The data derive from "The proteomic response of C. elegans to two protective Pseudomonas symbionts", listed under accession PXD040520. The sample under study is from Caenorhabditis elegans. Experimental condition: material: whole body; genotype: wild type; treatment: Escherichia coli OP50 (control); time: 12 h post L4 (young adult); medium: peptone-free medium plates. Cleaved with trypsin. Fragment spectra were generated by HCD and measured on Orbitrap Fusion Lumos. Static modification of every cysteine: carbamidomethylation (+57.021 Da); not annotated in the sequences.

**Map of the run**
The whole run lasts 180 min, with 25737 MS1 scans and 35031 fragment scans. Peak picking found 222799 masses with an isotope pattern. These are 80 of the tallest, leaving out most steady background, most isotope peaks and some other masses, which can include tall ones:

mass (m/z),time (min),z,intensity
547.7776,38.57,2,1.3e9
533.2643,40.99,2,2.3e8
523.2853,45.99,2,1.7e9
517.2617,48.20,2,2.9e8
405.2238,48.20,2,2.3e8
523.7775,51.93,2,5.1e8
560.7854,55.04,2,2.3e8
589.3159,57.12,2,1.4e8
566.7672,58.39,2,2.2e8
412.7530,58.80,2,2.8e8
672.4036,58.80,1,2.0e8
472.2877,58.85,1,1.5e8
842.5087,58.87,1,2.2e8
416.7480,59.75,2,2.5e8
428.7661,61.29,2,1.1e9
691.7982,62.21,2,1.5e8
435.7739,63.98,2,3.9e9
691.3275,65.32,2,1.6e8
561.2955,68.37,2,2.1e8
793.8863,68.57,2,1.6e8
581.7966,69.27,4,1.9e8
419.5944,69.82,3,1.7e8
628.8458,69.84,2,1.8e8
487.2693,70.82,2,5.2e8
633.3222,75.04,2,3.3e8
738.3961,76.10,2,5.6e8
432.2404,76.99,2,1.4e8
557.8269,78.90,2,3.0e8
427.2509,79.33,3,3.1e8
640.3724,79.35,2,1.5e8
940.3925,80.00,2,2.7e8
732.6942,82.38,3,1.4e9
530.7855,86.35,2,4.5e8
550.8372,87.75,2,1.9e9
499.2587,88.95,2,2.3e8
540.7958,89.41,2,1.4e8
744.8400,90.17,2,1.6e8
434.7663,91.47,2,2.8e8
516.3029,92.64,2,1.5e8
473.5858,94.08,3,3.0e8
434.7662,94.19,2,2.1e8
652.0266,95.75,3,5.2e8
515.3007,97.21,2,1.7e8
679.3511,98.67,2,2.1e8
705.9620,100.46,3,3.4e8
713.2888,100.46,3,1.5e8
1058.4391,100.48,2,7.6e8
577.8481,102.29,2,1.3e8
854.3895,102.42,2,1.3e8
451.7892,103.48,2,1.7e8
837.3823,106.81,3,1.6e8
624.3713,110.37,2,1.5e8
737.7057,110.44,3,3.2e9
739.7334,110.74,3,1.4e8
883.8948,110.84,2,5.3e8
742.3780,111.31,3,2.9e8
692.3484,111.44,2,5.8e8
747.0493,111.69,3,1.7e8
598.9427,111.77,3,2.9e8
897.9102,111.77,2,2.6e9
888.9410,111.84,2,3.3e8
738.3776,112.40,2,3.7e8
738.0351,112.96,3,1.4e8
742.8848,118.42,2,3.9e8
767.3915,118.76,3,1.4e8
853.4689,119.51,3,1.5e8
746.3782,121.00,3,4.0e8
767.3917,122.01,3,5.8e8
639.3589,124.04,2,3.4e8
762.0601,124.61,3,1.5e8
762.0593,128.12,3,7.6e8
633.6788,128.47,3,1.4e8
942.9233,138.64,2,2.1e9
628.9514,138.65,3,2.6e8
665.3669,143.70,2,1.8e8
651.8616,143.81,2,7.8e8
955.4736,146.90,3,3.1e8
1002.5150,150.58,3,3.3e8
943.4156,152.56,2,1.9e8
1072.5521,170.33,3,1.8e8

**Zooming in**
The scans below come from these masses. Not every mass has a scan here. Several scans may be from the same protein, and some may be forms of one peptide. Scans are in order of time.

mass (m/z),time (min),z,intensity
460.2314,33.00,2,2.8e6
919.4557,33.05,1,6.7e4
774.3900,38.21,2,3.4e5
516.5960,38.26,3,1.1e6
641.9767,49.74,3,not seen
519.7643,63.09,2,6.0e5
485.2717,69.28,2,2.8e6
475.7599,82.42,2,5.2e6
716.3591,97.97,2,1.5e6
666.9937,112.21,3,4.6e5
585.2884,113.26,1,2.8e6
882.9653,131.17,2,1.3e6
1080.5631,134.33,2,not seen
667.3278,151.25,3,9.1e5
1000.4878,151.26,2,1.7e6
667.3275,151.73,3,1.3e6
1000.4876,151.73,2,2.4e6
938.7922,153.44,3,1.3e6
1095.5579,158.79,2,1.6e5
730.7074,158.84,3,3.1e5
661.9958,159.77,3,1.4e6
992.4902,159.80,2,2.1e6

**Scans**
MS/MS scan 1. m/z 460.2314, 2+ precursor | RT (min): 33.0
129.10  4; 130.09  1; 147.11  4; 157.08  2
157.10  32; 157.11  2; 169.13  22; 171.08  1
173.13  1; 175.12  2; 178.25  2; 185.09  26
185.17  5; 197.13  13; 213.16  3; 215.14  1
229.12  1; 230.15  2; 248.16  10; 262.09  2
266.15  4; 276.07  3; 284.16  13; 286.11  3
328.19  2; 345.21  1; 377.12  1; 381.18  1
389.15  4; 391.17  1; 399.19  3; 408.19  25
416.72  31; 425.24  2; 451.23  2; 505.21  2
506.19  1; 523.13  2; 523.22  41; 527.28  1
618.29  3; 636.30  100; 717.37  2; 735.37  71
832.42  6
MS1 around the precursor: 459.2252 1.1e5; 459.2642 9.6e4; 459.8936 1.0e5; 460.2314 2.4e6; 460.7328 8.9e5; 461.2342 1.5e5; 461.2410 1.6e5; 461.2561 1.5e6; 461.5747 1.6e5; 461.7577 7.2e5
Leading candidate: SPVIDCTK [confident]
Fragment assignments:
129.10  4 "y1-H2O"; 130.09  1 "y1-NH3"; 147.11  4 "y1"; 157.08  2 "n/a"
157.10  32 "a2"; 157.11  2 "n/a"; 169.13  22 "int. PV-CO"; 171.08  1 "n/a"
173.13  1 "n/a"; 175.12  2 "n/a"; 178.25  2 "n/a"; 185.09  26 "b2"
185.17  5 "int. VI-CO"; 197.13  13 "int. PV"; 213.16  3 "int. VI"; 215.14  1 "n/a"
229.12  1 "int. ID"; 230.15  2 "y2-H2O"; 248.16  10 "y2"; 262.09  2 "int. CT"
266.15  4 "b3-H2O"; 276.07  3 "int. DC"; 284.16  13 "b3"; 286.11  3 "n/a"
328.19  2 "int. VID"; 345.21  1 "n/a"; 377.12  1 "int. DCT"; 381.18  1 "n/a"
389.15  4 "int. IDC"; 391.17  1 "y3-NH3"; 399.19  3 "n/a"; 408.19  25 "y3"
416.72  31 "y7 2+"; 425.24  2 "int. PVID"; 451.23  2 "precursor-H2O 2+"; 505.21  2 "y4-H2O"
506.19  1 "y4-NH3"; 523.13  2 "n/a"; 523.22  41 "y4"; 527.28  1 "n/a"
618.29  3 "y5-H2O"; 636.30  100 "y5"; 717.37  2 "y6-H2O"; 735.37  71 "y6"
832.42  6 "y7"

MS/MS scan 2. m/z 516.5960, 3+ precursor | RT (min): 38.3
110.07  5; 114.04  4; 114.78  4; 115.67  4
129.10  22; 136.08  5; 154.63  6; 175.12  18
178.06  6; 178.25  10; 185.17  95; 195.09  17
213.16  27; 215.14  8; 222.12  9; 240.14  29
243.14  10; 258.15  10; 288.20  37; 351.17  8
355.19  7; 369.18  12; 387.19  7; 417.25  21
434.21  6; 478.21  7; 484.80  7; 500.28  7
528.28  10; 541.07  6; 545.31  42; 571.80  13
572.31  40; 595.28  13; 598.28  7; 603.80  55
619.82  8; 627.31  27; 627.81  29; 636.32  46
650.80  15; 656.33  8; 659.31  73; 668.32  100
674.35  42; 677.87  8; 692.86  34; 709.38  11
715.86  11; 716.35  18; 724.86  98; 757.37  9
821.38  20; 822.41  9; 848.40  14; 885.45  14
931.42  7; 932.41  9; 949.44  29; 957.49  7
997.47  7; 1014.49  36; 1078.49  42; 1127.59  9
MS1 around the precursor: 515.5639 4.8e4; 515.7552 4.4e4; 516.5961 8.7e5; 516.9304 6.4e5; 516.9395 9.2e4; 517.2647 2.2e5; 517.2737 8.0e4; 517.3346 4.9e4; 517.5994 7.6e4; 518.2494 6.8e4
Leading candidate: VLEKEQM[Oxidation]EQELR [confident]
Fragment assignments:
110.07  5 "n/a"; 114.04  4 "n/a"; 114.78  4 "n/a"; 115.67  4 "n/a"
129.10  22 "n/a"; 136.08  5 "n/a"; 154.63  6 "n/a"; 175.12  18 "y1"
178.06  6 "n/a"; 178.25  10 "n/a"; 185.17  95 "a2"; 195.09  17 "n/a"
213.16  27 "b2"; 215.14  8 "int. LE-CO"; 222.12  9 "n/a"; 240.14  29 "int. EK-H2O"
243.14  10 "int. LE"; 258.15  10 "int. EK"; 288.20  37 "y2"; 351.17  8 "n/a"
355.19  7 "n/a"; 369.18  12 "int. EKE-H2O"; 387.19  7 "int. EKE"; 417.25  21 "y3"
434.21  6 "n/a"; 478.21  7 "n/a"; 484.80  7 "n/a"; 500.28  7 "int. LEKE"
528.28  10 "y4-NH3"; 541.07  6 "n/a"; 545.31  42 "y4"; 571.80  13 "y9-CH4SO 2+"
572.31  40 "n/a"; 595.28  13 "y9-NH3 2+"; 598.28  7 "n/a"; 603.80  55 "y9 2+"
619.82  8 "n/a"; 627.31  27 "n/a"; 627.81  29 "n/a"; 636.32  46 "y10-CH4SO 2+"
650.80  15 "n/a"; 656.33  8 "y5-H2O"; 659.31  73 "y10-H2O 2+"; 668.32  100 "y10 2+"
674.35  42 "y5"; 677.87  8 "n/a"; 692.86  34 "y11-CH4SO 2+"; 709.38  11 "n/a"
715.86  11 "y11-H2O 2+"; 716.35  18 "y11-NH3 2+"; 724.86  98 "y11 2+"; 757.37  9 "n/a"
821.38  20 "y6"; 822.41  9 "n/a"; 848.40  14 "n/a"; 885.45  14 "y7-CH4SO"
931.42  7 "n/a"; 932.41  9 "n/a"; 949.44  29 "y7"; 957.49  7 "n/a"
997.47  7 "n/a"; 1014.49  36 "y8-CH4SO"; 1078.49  42 "y8"; 1127.59  9 "n/a"

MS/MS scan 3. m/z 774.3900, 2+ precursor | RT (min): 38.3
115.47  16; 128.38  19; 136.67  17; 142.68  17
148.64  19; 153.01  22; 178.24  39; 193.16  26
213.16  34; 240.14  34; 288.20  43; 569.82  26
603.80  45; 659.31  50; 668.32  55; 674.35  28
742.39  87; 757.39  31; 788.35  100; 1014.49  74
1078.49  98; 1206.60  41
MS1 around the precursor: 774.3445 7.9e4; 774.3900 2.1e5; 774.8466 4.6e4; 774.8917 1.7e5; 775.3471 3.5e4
Same neutral mass as scan 2, at another charge and at about the same time. The peaks in common include that scan's b2, y2, y5, y8, y9 2+ and y10 2+.
Leading candidate: VLEKEQM[Oxidation]EQELR [fairly confident]
Fragment assignments:
115.47  16 "n/a"; 128.38  19 "n/a"; 136.67  17 "n/a"; 142.68  17 "n/a"
148.64  19 "n/a"; 153.01  22 "n/a"; 178.24  39 "n/a"; 193.16  26 "n/a"
213.16  34 "b2"; 240.14  34 "n/a"; 288.20  43 "y2"; 569.82  26 "n/a"
603.80  45 "y9 2+"; 659.31  50 "y10-H2O 2+"; 668.32  55 "y10 2+"; 674.35  28 "y5"
742.39  87 "precursor-CH4SO 2+"; 757.39  31 "y6-CH4SO"; 788.35  100 "n/a"; 1014.49  74 "y8-CH4SO"
1078.49  98 "y8"; 1206.60  41 "y9"

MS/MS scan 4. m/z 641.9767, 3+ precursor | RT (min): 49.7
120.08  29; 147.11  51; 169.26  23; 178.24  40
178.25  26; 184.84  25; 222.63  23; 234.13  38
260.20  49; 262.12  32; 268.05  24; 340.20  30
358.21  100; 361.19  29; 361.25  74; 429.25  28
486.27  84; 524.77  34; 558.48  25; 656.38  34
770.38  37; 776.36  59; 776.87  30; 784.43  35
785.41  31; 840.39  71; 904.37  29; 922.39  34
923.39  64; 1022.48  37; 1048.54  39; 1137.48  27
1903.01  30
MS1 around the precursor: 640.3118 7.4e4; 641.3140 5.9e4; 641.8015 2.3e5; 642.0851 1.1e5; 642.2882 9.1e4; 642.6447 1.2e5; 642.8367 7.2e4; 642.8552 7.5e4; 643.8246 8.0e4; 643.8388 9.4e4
Leading candidate: RQQM[Oxidation]M[Oxidation]AGSFAGAAVGAPGGK [fairly confident]
Fragment assignments:
120.08  29 "Imm-F"; 147.11  51 "y1"; 169.26  23 "n/a"; 178.24  40 "n/a"
178.25  26 "n/a"; 184.84  25 "n/a"; 222.63  23 "n/a"; 234.13  38 "n/a"
260.20  49 "n/a"; 262.12  32 "n/a"; 268.05  24 "n/a"; 340.20  30 "y4-H2O"
358.21  100 "y4"; 361.19  29 "n/a"; 361.25  74 "n/a"; 429.25  28 "n/a"
486.27  84 "y6"; 524.77  34 "n/a"; 558.48  25 "n/a"; 656.38  34 "y8"
770.38  37 "n/a"; 776.36  59 "n/a"; 776.87  30 "n/a"; 784.43  35 "y10"
785.41  31 "n/a"; 840.39  71 "n/a"; 904.37  29 "b8-H2O"; 922.39  34 "b8"
923.39  64 "n/a"; 1022.48  37 "n/a"; 1048.54  39 "n/a"; 1137.48  27 "n/a"
1903.01  30 "n/a"

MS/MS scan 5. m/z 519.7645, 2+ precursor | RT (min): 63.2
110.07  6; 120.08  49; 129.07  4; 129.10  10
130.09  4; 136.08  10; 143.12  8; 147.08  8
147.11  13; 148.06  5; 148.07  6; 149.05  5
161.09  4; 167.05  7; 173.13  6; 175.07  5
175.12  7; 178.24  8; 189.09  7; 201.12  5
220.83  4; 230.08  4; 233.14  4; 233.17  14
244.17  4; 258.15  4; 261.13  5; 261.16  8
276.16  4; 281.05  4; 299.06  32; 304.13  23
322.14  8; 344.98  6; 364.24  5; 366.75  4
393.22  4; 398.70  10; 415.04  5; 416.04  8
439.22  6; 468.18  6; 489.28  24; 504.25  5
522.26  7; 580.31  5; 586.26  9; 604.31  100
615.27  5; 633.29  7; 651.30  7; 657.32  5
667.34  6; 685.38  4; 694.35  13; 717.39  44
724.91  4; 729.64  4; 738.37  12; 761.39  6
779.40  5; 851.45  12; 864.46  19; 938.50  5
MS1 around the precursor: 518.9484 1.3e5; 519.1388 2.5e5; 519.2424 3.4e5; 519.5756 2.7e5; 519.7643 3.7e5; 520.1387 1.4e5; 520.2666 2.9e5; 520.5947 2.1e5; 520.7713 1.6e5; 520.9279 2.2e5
Leading candidate: SSFIN[Deamidated]NVTR [confident]
Fragment assignments:
110.07  6 "n/a"; 120.08  49 "Imm-F"; 129.07  4 "n/a"; 129.10  10 "n/a"
130.09  4 "n/a"; 136.08  10 "n/a"; 143.12  8 "n/a"; 147.08  8 "a2"
147.11  13 "n/a"; 148.06  5 "n/a"; 148.07  6 "n/a"; 149.05  5 "n/a"
161.09  4 "n/a"; 167.05  7 "n/a"; 173.13  6 "int. VT-CO"; 175.07  5 "b2"
175.12  7 "y1"; 178.24  8 "n/a"; 189.09  7 "n/a"; 201.12  5 "int. VT"
220.83  4 "n/a"; 230.08  4 "n/a"; 233.14  4 "n/a"; 233.17  14 "int. FI-CO"
244.17  4 "n/a"; 258.15  4 "n/a"; 261.13  5 "n/a"; 261.16  8 "int. FI"
276.16  4 "n/a"; 281.05  4 "n/a"; 299.06  32 "n/a"; 304.13  23 "b3-H2O"
322.14  8 "b3"; 344.98  6 "n/a"; 364.24  5 "n/a"; 366.75  4 "n/a"
393.22  4 "n/a"; 398.70  10 "n/a"; 415.04  5 "n/a"; 416.04  8 "n/a"
439.22  6 "n/a"; 468.18  6 "n/a"; 489.28  24 "y4"; 504.25  5 "n/a"
522.26  7 "n/a"; 580.31  5 "n/a"; 586.26  9 "n/a"; 604.31  100 "y5"
615.27  5 "n/a"; 633.29  7 "n/a"; 651.30  7 "n/a"; 657.32  5 "n/a"
667.34  6 "n/a"; 685.38  4 "n/a"; 694.35  13 "n/a"; 717.39  44 "y6"
724.91  4 "n/a"; 729.64  4 "n/a"; 738.37  12 "n/a"; 761.39  6 "n/a"
779.40  5 "n/a"; 851.45  12 "n/a"; 864.46  19 "y7"; 938.50  5 "n/a"

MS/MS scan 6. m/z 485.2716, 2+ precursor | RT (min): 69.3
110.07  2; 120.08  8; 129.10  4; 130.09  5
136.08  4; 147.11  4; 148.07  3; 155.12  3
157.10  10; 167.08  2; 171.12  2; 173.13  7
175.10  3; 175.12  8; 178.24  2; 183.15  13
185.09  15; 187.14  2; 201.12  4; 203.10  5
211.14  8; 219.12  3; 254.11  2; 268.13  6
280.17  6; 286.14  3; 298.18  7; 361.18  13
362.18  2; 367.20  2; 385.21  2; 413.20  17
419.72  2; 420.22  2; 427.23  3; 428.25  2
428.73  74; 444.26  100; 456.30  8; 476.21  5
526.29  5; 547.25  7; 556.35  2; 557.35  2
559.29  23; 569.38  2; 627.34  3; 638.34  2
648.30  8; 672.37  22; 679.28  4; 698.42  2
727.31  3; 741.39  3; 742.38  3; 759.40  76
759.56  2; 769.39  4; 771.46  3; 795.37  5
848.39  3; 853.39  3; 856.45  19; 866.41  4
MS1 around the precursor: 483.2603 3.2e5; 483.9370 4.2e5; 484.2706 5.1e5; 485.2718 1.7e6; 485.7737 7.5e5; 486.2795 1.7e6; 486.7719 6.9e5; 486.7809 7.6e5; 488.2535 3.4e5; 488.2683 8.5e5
Leading candidate: LPSIDPATR [confident]
Fragment assignments:
110.07  2 "n/a"; 120.08  8 "n/a"; 129.10  4 "n/a"; 130.09  5 "n/a"
136.08  4 "n/a"; 147.11  4 "n/a"; 148.07  3 "n/a"; 155.12  3 "n/a"
157.10  10 "int. PS-CO"; 167.08  2 "int. PS-H2O"; 171.12  2 "n/a"; 173.13  7 "int. SI-CO"
175.10  3 "n/a"; 175.12  8 "y1"; 178.24  2 "n/a"; 183.15  13 "a2"
185.09  15 "int. PS"; 187.14  2 "n/a"; 201.12  4 "int. SI"; 203.10  5 "n/a"
211.14  8 "b2"; 219.12  3 "n/a"; 254.11  2 "n/a"; 268.13  6 "n/a"
280.17  6 "b3-H2O"; 286.14  3 "n/a"; 298.18  7 "b3"; 361.18  13 "n/a"
362.18  2 "n/a"; 367.20  2 "n/a"; 385.21  2 "n/a"; 413.20  17 "int. PSID"
419.72  2 "y8-H2O 2+"; 420.22  2 "y8-NH3 2+"; 427.23  3 "y4-NH3"; 428.25  2 "n/a"
428.73  74 "y8 2+"; 444.26  100 "y4"; 456.30  8 "n/a"; 476.21  5 "n/a"
526.29  5 "b5"; 547.25  7 "n/a"; 556.35  2 "n/a"; 557.35  2 "n/a"
559.29  23 "y5"; 569.38  2 "n/a"; 627.34  3 "n/a"; 638.34  2 "n/a"
648.30  8 "n/a"; 672.37  22 "y6"; 679.28  4 "n/a"; 698.42  2 "n/a"
727.31  3 "n/a"; 741.39  3 "y7-H2O"; 742.38  3 "y7-NH3"; 759.40  76 "y7"
759.56  2 "n/a"; 769.39  4 "n/a"; 771.46  3 "n/a"; 795.37  5 "n/a"
848.39  3 "n/a"; 853.39  3 "n/a"; 856.45  19 "y8"; 866.41  4 "n/a"

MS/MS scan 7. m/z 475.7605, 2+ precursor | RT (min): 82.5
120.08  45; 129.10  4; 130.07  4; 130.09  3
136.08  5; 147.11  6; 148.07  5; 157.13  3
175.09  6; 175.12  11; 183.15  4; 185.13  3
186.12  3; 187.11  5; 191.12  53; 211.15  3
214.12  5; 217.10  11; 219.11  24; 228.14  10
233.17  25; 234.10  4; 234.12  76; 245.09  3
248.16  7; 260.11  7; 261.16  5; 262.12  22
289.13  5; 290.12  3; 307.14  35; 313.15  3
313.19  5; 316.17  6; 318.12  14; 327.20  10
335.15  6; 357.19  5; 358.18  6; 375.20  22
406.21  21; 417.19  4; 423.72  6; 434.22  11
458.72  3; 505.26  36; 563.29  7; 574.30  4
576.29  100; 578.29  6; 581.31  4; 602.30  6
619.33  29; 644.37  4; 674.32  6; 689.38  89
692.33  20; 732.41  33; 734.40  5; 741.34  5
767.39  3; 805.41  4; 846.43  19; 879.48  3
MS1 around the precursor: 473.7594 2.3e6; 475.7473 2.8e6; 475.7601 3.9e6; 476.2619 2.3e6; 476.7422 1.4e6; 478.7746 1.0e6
Leading candidate: AFLNVVCK [confident]
Fragment assignments:
120.08  45 "Imm-F"; 129.10  4 "y1-H2O"; 130.07  4 "n/a"; 130.09  3 "y1-NH3"
136.08  5 "n/a"; 147.11  6 "y1"; 148.07  5 "n/a"; 157.13  3 "n/a"
175.09  6 "n/a"; 175.12  11 "n/a"; 183.15  4 "n/a"; 185.13  3 "n/a"
186.12  3 "n/a"; 187.11  5 "n/a"; 191.12  53 "a2"; 211.15  3 "n/a"
214.12  5 "n/a"; 217.10  11 "n/a"; 219.11  24 "b2"; 228.14  10 "n/a"
233.17  25 "n/a"; 234.10  4 "n/a"; 234.12  76 "n/a"; 245.09  3 "n/a"
248.16  7 "n/a"; 260.11  7 "n/a"; 261.16  5 "n/a"; 262.12  22 "n/a"
289.13  5 "y2-H2O"; 290.12  3 "y2-NH3"; 307.14  35 "y2"; 313.15  3 "n/a"
313.19  5 "int. NVV"; 316.17  6 "n/a"; 318.12  14 "n/a"; 327.20  10 "int. LNV"
335.15  6 "n/a"; 357.19  5 "n/a"; 358.18  6 "n/a"; 375.20  22 "int. FLN"
406.21  21 "y3"; 417.19  4 "n/a"; 423.72  6 "n/a"; 434.22  11 "n/a"
458.72  3 "n/a"; 505.26  36 "n/a"; 563.29  7 "n/a"; 574.30  4 "n/a"
576.29  100 "n/a"; 578.29  6 "n/a"; 581.31  4 "n/a"; 602.30  6 "y5-NH3"
619.33  29 "y5"; 644.37  4 "n/a"; 674.32  6 "n/a"; 689.38  89 "n/a"
692.33  20 "n/a"; 732.41  33 "y6"; 734.40  5 "n/a"; 741.34  5 "n/a"
767.39  3 "n/a"; 805.41  4 "n/a"; 846.43  19 "n/a"; 879.48  3 "y7"

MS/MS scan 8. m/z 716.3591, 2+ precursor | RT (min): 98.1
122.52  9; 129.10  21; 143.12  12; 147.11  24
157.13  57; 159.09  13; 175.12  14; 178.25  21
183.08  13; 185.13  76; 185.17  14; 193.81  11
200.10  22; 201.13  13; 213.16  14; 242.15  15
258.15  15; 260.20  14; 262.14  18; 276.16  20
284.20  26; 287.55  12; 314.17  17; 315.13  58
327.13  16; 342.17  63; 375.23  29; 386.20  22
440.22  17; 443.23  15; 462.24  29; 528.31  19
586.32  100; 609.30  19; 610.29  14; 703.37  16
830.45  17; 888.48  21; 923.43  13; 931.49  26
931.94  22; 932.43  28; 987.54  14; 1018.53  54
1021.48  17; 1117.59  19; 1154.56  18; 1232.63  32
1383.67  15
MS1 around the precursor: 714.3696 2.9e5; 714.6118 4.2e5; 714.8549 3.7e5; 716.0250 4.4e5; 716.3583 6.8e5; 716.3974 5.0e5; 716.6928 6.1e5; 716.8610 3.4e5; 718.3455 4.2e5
Leading candidate: AQDVSTLMPNDLK [confident]
Fragment assignments:
122.52  9 "n/a"; 129.10  21 "y1-H2O"; 143.12  12 "n/a"; 147.11  24 "y1"
157.13  57 "n/a"; 159.09  13 "n/a"; 175.12  14 "n/a"; 178.25  21 "n/a"
183.08  13 "b2-NH3"; 185.13  76 "n/a"; 185.17  14 "n/a"; 193.81  11 "n/a"
200.10  22 "b2"; 201.13  13 "n/a"; 213.16  14 "n/a"; 242.15  15 "n/a"
258.15  15 "n/a"; 260.20  14 "y2"; 262.14  18 "n/a"; 276.16  20 "n/a"
284.20  26 "n/a"; 287.55  12 "n/a"; 314.17  17 "n/a"; 315.13  58 "b3"
327.13  16 "int. PND"; 342.17  63 "n/a"; 375.23  29 "y3"; 386.20  22 "n/a"
440.22  17 "int. PNDL"; 443.23  15 "n/a"; 462.24  29 "n/a"; 528.31  19 "n/a"
586.32  100 "y5"; 609.30  19 "n/a"; 610.29  14 "n/a"; 703.37  16 "n/a"
830.45  17 "y7"; 888.48  21 "n/a"; 923.43  13 "n/a"; 931.49  26 "y8"
931.94  22 "n/a"; 932.43  28 "n/a"; 987.54  14 "n/a"; 1018.53  54 "y9"
1021.48  17 "n/a"; 1117.59  19 "y10"; 1154.56  18 "n/a"; 1232.63  32 "y11"
1383.67  15 "n/a"

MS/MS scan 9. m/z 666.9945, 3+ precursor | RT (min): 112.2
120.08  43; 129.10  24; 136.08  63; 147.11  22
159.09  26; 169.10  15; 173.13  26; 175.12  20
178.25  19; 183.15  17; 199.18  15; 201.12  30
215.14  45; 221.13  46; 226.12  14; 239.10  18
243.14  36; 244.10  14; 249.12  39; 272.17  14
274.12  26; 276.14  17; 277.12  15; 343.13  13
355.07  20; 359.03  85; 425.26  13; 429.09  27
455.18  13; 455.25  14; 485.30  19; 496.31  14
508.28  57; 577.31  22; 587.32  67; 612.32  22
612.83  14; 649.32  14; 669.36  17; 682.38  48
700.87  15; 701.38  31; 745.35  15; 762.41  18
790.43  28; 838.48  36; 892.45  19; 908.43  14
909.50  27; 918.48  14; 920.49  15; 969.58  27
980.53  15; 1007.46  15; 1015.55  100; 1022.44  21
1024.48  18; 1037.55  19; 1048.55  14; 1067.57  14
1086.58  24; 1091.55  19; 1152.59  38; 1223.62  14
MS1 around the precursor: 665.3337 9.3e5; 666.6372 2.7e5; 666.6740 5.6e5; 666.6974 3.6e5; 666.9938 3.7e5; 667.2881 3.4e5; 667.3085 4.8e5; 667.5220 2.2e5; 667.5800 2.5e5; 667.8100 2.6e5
Leading candidate: IEEQFEAN[Deamidated]GAAGVWAHIR [fairly confident]
Fragment assignments:
120.08  43 "Imm-F"; 129.10  24 "n/a"; 136.08  63 "n/a"; 147.11  22 "n/a"
159.09  26 "Imm-W"; 169.10  15 "n/a"; 173.13  26 "n/a"; 175.12  20 "y1"
178.25  19 "n/a"; 183.15  17 "n/a"; 199.18  15 "n/a"; 201.12  30 "n/a"
215.14  45 "a2"; 221.13  46 "n/a"; 226.12  14 "n/a"; 239.10  18 "n/a"
243.14  36 "b2"; 244.10  14 "n/a"; 249.12  39 "n/a"; 272.17  14 "n/a"
274.12  26 "n/a"; 276.14  17 "n/a"; 277.12  15 "n/a"; 343.13  13 "n/a"
355.07  20 "n/a"; 359.03  85 "n/a"; 425.26  13 "y3"; 429.09  27 "n/a"
455.18  13 "n/a"; 455.25  14 "y8 2+"; 485.30  19 "n/a"; 496.31  14 "y4"
508.28  57 "n/a"; 577.31  22 "n/a"; 587.32  67 "n/a"; 612.32  22 "y12 2+"
612.83  14 "n/a"; 649.32  14 "n/a"; 669.36  17 "n/a"; 682.38  48 "y5"
700.87  15 "n/a"; 701.38  31 "n/a"; 745.35  15 "n/a"; 762.41  18 "n/a"
790.43  28 "n/a"; 838.48  36 "y7"; 892.45  19 "n/a"; 908.43  14 "n/a"
909.50  27 "y8"; 918.48  14 "n/a"; 920.49  15 "n/a"; 969.58  27 "n/a"
980.53  15 "y9"; 1007.46  15 "n/a"; 1015.55  100 "n/a"; 1022.44  21 "n/a"
1024.48  18 "n/a"; 1037.55  19 "y10"; 1048.55  14 "n/a"; 1067.57  14 "n/a"
1086.58  24 "n/a"; 1091.55  19 "n/a"; 1152.59  38 "y11"; 1223.62  14 "y12"

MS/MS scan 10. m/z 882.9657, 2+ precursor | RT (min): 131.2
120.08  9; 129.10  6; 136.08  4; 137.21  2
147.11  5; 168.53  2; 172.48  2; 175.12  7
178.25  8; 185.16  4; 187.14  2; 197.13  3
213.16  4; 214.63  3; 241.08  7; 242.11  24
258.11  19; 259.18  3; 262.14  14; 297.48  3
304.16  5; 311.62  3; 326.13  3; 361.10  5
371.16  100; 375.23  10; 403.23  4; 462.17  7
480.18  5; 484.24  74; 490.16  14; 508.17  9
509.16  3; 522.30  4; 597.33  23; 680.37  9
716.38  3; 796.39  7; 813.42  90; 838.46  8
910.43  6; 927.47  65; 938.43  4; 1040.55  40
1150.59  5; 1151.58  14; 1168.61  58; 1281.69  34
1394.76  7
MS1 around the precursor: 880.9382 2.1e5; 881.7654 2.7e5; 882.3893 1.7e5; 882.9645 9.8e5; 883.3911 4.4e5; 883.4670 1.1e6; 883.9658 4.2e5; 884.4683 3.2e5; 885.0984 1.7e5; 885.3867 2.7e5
Leading candidate: [Acetyl]-AQELIQLNPGQQVER [confident]
Fragment assignments:
120.08  9 "n/a"; 129.10  6 "n/a"; 136.08  4 "n/a"; 137.21  2 "n/a"
147.11  5 "n/a"; 168.53  2 "n/a"; 172.48  2 "n/a"; 175.12  7 "y1"
178.25  8 "n/a"; 185.16  4 "n/a"; 187.14  2 "n/a"; 197.13  3 "n/a"
213.16  4 "n/a"; 214.63  3 "n/a"; 241.08  7 "n/a"; 242.11  24 "b2"
258.11  19 "int. QE"; 259.18  3 "n/a"; 262.14  14 "n/a"; 297.48  3 "n/a"
304.16  5 "y2"; 311.62  3 "n/a"; 326.13  3 "n/a"; 361.10  5 "n/a"
371.16  100 "b3"; 375.23  10 "n/a"; 403.23  4 "y3"; 462.17  7 "n/a"
480.18  5 "n/a"; 484.24  74 "b4"; 490.16  14 "n/a"; 508.17  9 "n/a"
509.16  3 "n/a"; 522.30  4 "n/a"; 597.33  23 "b5"; 680.37  9 "n/a"
716.38  3 "y6"; 796.39  7 "y7-NH3"; 813.42  90 "y7"; 838.46  8 "n/a"
910.43  6 "y8-NH3"; 927.47  65 "y8"; 938.43  4 "n/a"; 1040.55  40 "y9"
1150.59  5 "y10-H2O"; 1151.58  14 "y10-NH3"; 1168.61  58 "y10"; 1281.69  34 "y11"
1394.76  7 "n/a"

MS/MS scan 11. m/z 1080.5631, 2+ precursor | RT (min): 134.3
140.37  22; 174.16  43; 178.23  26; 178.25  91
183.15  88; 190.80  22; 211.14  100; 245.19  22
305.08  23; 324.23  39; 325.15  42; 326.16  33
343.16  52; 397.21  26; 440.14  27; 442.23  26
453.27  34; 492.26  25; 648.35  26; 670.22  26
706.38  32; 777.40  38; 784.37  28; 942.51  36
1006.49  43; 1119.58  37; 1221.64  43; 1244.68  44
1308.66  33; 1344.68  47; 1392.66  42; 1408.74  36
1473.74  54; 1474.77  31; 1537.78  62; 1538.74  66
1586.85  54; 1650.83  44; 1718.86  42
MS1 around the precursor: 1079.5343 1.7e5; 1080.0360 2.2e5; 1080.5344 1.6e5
Leading candidate: EGIPIIETSTLTQEGVM[Oxidation]GLR [fairly confident]
Fragment assignments:
140.37  22 "n/a"; 174.16  43 "n/a"; 178.23  26 "n/a"; 178.25  91 "n/a"
183.15  88 "n/a"; 190.80  22 "n/a"; 211.14  100 "n/a"; 245.19  22 "n/a"
305.08  23 "n/a"; 324.23  39 "int. IPI"; 325.15  42 "n/a"; 326.16  33 "n/a"
343.16  52 "n/a"; 397.21  26 "b4"; 440.14  27 "n/a"; 442.23  26 "n/a"
453.27  34 "int. PIIE"; 492.26  25 "y4"; 648.35  26 "y6"; 670.22  26 "n/a"
706.38  32 "n/a"; 777.40  38 "y7"; 784.37  28 "n/a"; 942.51  36 "y9-CH4SO"
1006.49  43 "y9"; 1119.58  37 "y10"; 1221.64  43 "n/a"; 1244.68  44 "n/a"
1308.66  33 "n/a"; 1344.68  47 "n/a"; 1392.66  42 "n/a"; 1408.74  36 "y13"
1473.74  54 "n/a"; 1474.77  31 "n/a"; 1537.78  62 "y14"; 1538.74  66 "n/a"
1586.85  54 "y15-CH4SO"; 1650.83  44 "y15"; 1718.86  42 "n/a"

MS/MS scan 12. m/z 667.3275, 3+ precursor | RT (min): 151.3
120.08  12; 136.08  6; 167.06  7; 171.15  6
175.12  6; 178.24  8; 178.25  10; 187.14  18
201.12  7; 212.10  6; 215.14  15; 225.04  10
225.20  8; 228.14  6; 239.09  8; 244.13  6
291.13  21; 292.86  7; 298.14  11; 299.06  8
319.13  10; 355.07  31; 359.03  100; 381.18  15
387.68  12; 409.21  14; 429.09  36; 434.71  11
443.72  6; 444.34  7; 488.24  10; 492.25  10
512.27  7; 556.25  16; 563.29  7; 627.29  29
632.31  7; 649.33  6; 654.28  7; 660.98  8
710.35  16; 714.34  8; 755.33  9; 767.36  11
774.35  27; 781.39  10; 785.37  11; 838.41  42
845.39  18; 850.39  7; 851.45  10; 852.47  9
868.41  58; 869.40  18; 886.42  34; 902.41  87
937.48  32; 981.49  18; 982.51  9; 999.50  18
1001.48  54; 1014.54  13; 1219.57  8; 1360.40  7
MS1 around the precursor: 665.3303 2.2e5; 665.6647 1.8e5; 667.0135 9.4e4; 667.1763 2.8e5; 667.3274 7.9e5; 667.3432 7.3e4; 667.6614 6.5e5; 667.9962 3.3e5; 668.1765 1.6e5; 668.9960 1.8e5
Leading candidate: LTGTDPEATIVGAFAM[Oxidation]FDK [confident]
Fragment assignments:
120.08  12 "Imm-F"; 136.08  6 "n/a"; 167.06  7 "n/a"; 171.15  6 "n/a"
175.12  6 "n/a"; 178.24  8 "n/a"; 178.25  10 "n/a"; 187.14  18 "a2"
201.12  7 "n/a"; 212.10  6 "n/a"; 215.14  15 "b2"; 225.04  10 "n/a"
225.20  8 "n/a"; 228.14  6 "int. VGA"; 239.09  8 "n/a"; 244.13  6 "y2-H2O"
291.13  21 "n/a"; 292.86  7 "n/a"; 298.14  11 "int. PEA"; 299.06  8 "n/a"
319.13  10 "n/a"; 355.07  31 "n/a"; 359.03  100 "n/a"; 381.18  15 "n/a"
387.68  12 "y6 2+"; 409.21  14 "y3"; 429.09  36 "n/a"; 434.71  11 "n/a"
443.72  6 "n/a"; 444.34  7 "n/a"; 488.24  10 "b5"; 492.25  10 "y4-CH4SO"
512.27  7 "int. PEATI"; 556.25  16 "y4"; 563.29  7 "y5-CH4SO"; 627.29  29 "y5"
632.31  7 "n/a"; 649.33  6 "n/a"; 654.28  7 "n/a"; 660.98  8 "n/a"
710.35  16 "y6-CH4SO"; 714.34  8 "b7"; 755.33  9 "n/a"; 767.36  11 "b8-H2O"
774.35  27 "y6"; 781.39  10 "y7-CH4SO"; 785.37  11 "b8"; 838.41  42 "y8-CH4SO"
845.39  18 "y7"; 850.39  7 "n/a"; 851.45  10 "n/a"; 852.47  9 "n/a"
868.41  58 "b9-H2O"; 869.40  18 "n/a"; 886.42  34 "b9"; 902.41  87 "y8"
937.48  32 "y9-CH4SO"; 981.49  18 "b10-H2O"; 982.51  9 "n/a"; 999.50  18 "b10"
1001.48  54 "y9"; 1014.54  13 "n/a"; 1219.57  8 "n/a"; 1360.40  7 "n/a"

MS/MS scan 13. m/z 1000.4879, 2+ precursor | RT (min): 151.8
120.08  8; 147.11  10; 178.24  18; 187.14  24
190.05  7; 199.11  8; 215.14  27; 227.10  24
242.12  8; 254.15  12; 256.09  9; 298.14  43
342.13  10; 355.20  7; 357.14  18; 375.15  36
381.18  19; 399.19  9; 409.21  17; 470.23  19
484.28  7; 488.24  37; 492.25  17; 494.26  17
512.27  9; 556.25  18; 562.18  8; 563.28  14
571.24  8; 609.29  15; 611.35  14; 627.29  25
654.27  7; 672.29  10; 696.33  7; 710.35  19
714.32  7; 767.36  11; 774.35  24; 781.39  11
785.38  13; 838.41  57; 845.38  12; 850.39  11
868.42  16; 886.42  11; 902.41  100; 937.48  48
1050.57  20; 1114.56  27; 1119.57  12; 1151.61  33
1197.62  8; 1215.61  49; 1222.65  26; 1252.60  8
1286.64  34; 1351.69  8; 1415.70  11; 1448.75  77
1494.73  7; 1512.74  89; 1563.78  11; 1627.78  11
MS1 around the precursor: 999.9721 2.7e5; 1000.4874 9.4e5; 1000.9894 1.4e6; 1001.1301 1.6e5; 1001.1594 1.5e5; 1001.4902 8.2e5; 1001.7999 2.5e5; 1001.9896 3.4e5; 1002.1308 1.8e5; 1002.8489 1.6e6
Same neutral mass as scan 12, in a different charge state and at about the same time. The peaks in common include that scan's b8, b9, y3, y4, y5, y6, y7 and y8.
Leading candidate: LTGTDPEATIVGAFAM[Oxidation]FDK [confident]
Fragment assignments:
120.08  8 "Imm-F"; 147.11  10 "y1"; 178.24  18 "n/a"; 187.14  24 "a2"
190.05  7 "n/a"; 199.11  8 "int. PE-CO"; 215.14  27 "b2"; 227.10  24 "int. PE"
242.12  8 "n/a"; 254.15  12 "b3-H2O"; 256.09  9 "n/a"; 298.14  43 "int. PEA"
342.13  10 "int. DPE"; 355.20  7 "b4-H2O"; 357.14  18 "n/a"; 375.15  36 "int. TGTD"
381.18  19 "n/a"; 399.19  9 "int. PEAT"; 409.21  17 "y3"; 470.23  19 "b5-H2O"
484.28  7 "n/a"; 488.24  37 "b5"; 492.25  17 "y9-H2O 2+"; 494.26  17 "n/a"
512.27  9 "int. PEATI"; 556.25  18 "y4"; 562.18  8 "n/a"; 563.28  14 "y5-CH4SO"
571.24  8 "n/a"; 609.29  15 "n/a"; 611.35  14 "int. PEATIV"; 627.29  25 "y5"
654.27  7 "n/a"; 672.29  10 "n/a"; 696.33  7 "b7-H2O"; 710.35  19 "y6-CH4SO"
714.32  7 "b7"; 767.36  11 "b8-H2O"; 774.35  24 "y6"; 781.39  11 "y7-CH4SO"
785.38  13 "b8"; 838.41  57 "y8-CH4SO"; 845.38  12 "y7"; 850.39  11 "n/a"
868.42  16 "b9-H2O"; 886.42  11 "b9"; 902.41  100 "y8"; 937.48  48 "y9-CH4SO"
1050.57  20 "y10-CH4SO"; 1114.56  27 "y10"; 1119.57  12 "n/a"; 1151.61  33 "y11-CH4SO"
1197.62  8 "n/a"; 1215.61  49 "y11"; 1222.65  26 "y12-CH4SO"; 1252.60  8 "n/a"
1286.64  34 "y12"; 1351.69  8 "y13-CH4SO"; 1415.70  11 "y13"; 1448.75  77 "y14-CH4SO"
1494.73  7 "y14-H2O"; 1512.74  89 "y14"; 1563.78  11 "y15-CH4SO"; 1627.78  11 "y15"

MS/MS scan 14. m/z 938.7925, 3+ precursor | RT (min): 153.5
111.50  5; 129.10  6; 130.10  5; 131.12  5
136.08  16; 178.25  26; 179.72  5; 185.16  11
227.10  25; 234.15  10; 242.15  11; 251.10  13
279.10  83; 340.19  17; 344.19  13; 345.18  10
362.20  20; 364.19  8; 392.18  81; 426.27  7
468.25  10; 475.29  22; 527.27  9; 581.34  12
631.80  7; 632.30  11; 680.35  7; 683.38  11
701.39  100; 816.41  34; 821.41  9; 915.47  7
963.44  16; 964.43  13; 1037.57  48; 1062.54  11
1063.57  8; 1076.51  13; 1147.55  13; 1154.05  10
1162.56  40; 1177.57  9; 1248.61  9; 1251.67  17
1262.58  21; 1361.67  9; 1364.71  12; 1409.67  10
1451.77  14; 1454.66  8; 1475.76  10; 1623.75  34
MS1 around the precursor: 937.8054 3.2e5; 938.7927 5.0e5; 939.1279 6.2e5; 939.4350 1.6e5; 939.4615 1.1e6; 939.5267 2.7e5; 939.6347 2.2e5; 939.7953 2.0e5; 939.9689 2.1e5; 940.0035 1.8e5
Leading candidate: YDIVPEIWEGHNLADFVDPEIQSK [confident]
Fragment assignments:
111.50  5 "n/a"; 129.10  6 "y1-H2O"; 130.10  5 "n/a"; 131.12  5 "n/a"
136.08  16 "Imm-Y"; 178.25  26 "n/a"; 179.72  5 "n/a"; 185.16  11 "n/a"
227.10  25 "int. PE"; 234.15  10 "y2"; 242.15  11 "int. IQ"; 251.10  13 "a2"
279.10  83 "b2"; 340.19  17 "int. PEI"; 344.19  13 "y3-H2O"; 345.18  10 "y3-NH3"
362.20  20 "y3"; 364.19  8 "a3"; 392.18  81 "b3"; 426.27  7 "n/a"
468.25  10 "n/a"; 475.29  22 "y4"; 527.27  9 "n/a"; 581.34  12 "n/a"
631.80  7 "n/a"; 632.30  11 "n/a"; 680.35  7 "n/a"; 683.38  11 "y6-H2O"
701.39  100 "y6"; 816.41  34 "y7"; 821.41  9 "n/a"; 915.47  7 "y8"
963.44  16 "n/a"; 964.43  13 "n/a"; 1037.57  48 "n/a"; 1062.54  11 "y9"
1063.57  8 "n/a"; 1076.51  13 "n/a"; 1147.55  13 "n/a"; 1154.05  10 "y20-NH3 2+"
1162.56  40 "y20 2+"; 1177.57  9 "y10"; 1248.61  9 "y11"; 1251.67  17 "n/a"
1262.58  21 "n/a"; 1361.67  9 "y12"; 1364.71  12 "n/a"; 1409.67  10 "n/a"
1451.77  14 "n/a"; 1454.66  8 "n/a"; 1475.76  10 "y13"; 1623.75  34 "n/a"

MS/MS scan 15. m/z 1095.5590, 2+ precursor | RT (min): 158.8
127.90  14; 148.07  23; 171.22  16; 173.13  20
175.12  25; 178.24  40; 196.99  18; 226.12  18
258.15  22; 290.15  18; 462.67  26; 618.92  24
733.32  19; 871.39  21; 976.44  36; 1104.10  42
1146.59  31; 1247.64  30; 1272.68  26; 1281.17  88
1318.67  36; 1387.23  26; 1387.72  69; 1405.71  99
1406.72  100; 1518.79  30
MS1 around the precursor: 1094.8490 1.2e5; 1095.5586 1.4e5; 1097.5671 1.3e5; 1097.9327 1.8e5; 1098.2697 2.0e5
Leading candidate: TVGIDDAISATGLLYSQFYR [fairly confident]
Fragment assignments:
127.90  14 "n/a"; 148.07  23 "n/a"; 171.22  16 "n/a"; 173.13  20 "a2"
175.12  25 "y1"; 178.24  40 "n/a"; 196.99  18 "n/a"; 226.12  18 "n/a"
258.15  22 "b3"; 290.15  18 "n/a"; 462.67  26 "n/a"; 618.92  24 "n/a"
733.32  19 "n/a"; 871.39  21 "n/a"; 976.44  36 "n/a"; 1104.10  42 "n/a"
1146.59  31 "y9"; 1247.64  30 "y10"; 1272.68  26 "n/a"; 1281.17  88 "n/a"
1318.67  36 "y11"; 1387.23  26 "n/a"; 1387.72  69 "y12-H2O"; 1405.71  99 "y12"
1406.72  100 "y12 isotope"; 1518.79  30 "y13"

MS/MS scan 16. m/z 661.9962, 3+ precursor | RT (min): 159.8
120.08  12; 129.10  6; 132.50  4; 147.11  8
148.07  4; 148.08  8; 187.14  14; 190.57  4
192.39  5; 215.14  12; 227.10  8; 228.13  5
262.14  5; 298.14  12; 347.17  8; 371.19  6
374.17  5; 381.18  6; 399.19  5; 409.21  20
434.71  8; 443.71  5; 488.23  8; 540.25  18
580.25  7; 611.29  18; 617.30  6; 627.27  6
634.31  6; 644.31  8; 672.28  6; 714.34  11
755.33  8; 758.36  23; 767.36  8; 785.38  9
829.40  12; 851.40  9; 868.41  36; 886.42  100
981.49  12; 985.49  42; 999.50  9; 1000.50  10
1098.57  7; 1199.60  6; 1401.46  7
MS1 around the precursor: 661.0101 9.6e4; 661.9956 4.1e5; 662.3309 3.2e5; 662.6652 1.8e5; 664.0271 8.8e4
Compared with scan 12, this peptide measures about 15.99 Da lighter. Shared peaks include that scan's b2, b5, b7, b8, b9, b10 and y3. Shifted by that mass: that scan's y4 to 540.25, y5 to 611.29, y6 to 758.36, y7 to 829.40, y9 to 985.49.
Leading candidate: LTGTDPEATIVGAFAMFDK [confident]
Fragment assignments:
120.08  12 "Imm-F"; 129.10  6 "y1-H2O"; 132.50  4 "n/a"; 147.11  8 "y1"
148.07  4 "n/a"; 148.08  8 "n/a"; 187.14  14 "a2"; 190.57  4 "n/a"
192.39  5 "n/a"; 215.14  12 "b2"; 227.10  8 "int. PE"; 228.13  5 "int. VGA"
262.14  5 "y2"; 298.14  12 "int. PEA"; 347.17  8 "int. GAFA"; 371.19  6 "n/a"
374.17  5 "n/a"; 381.18  6 "n/a"; 399.19  5 "int. PEAT"; 409.21  20 "y3"
434.71  8 "y8-H2O 2+"; 443.71  5 "y8 2+"; 488.23  8 "b5"; 540.25  18 "y4"
580.25  7 "n/a"; 611.29  18 "y5"; 617.30  6 "n/a"; 627.27  6 "n/a"
634.31  6 "n/a"; 644.31  8 "n/a"; 672.28  6 "n/a"; 714.34  11 "b7"
755.33  8 "n/a"; 758.36  23 "y6"; 767.36  8 "b8-H2O"; 785.38  9 "b8"
829.40  12 "y7"; 851.40  9 "n/a"; 868.41  36 "b9-H2O"; 886.42  100 "b9"
981.49  12 "b10-H2O"; 985.49  42 "y9"; 999.50  9 "b10"; 1000.50  10 "n/a"
1098.57  7 "b11"; 1199.60  6 "y11"; 1401.46  7 "n/a"

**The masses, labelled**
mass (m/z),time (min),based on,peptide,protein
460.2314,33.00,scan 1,SPVIDCTK,rpl-27a
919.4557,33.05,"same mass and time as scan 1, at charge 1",SPVIDCTK,rpl-27a
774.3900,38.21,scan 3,VLEKEQM[Oxidation]EQELR,tnt-2
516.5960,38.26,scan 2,VLEKEQM[Oxidation]EQELR,tnt-2
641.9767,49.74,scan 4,RQQM[Oxidation]M[Oxidation]AGSFAGAAVGAPGGK,tnt-2
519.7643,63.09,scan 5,SSFIN[Deamidated]NVTR,nog-1
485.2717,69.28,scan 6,LPSIDPATR,nog-1
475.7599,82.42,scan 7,AFLNVVCK,tnt-2
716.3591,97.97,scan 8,AQDVSTLMPNDLK,tnt-2
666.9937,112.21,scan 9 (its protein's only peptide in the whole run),IEEQFEAN[Deamidated]GAAGVWAHIR,rsu-1 (rests on one peptide)
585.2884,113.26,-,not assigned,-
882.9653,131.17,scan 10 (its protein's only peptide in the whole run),[Acetyl]-AQELIQLNPGQQVER,ttbk-8.2 (rests on one peptide)
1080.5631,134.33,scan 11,EGIPIIETSTLTQEGVM[Oxidation]GLR,nog-1
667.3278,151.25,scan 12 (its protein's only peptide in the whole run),LTGTDPEATIVGAFAM[Oxidation]FDK,mlc-2 (rests on one peptide)
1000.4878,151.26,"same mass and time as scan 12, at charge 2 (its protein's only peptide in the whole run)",LTGTDPEATIVGAFAM[Oxidation]FDK,mlc-2 (rests on one peptide)
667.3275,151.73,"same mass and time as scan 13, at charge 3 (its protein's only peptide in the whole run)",LTGTDPEATIVGAFAM[Oxidation]FDK,mlc-2 (rests on one peptide)
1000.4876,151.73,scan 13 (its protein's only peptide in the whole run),LTGTDPEATIVGAFAM[Oxidation]FDK,mlc-2 (rests on one peptide)
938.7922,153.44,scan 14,YDIVPEIWEGHNLADFVDPEIQSK,nog-1
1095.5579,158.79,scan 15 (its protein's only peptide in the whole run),TVGIDDAISATGLLYSQFYR,C50D2.7 (rests on one peptide)
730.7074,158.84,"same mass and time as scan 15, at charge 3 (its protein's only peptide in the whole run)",TVGIDDAISATGLLYSQFYR,C50D2.7 (rests on one peptide)
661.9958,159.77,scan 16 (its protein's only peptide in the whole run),LTGTDPEATIVGAFAMFDK,mlc-2 (rests on one peptide)
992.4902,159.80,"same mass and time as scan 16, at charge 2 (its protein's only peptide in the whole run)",LTGTDPEATIVGAFAMFDK,mlc-2 (rests on one peptide)

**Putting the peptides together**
- Scans 2, 3, 4, 7 and 8: 4 peptides of Troponin T (tnt-2, Q7Z072). These scans cover residues 99-110, 166-185 and 222-242 of its 428 residues.
- Scans 5, 6, 11 and 14: 4 peptides of Nucleolar GTP-binding protein 1 (nog-1, O44411). These scans cover residues 162-170, 183-191, 314-333 and 475-498 of its 681 residues.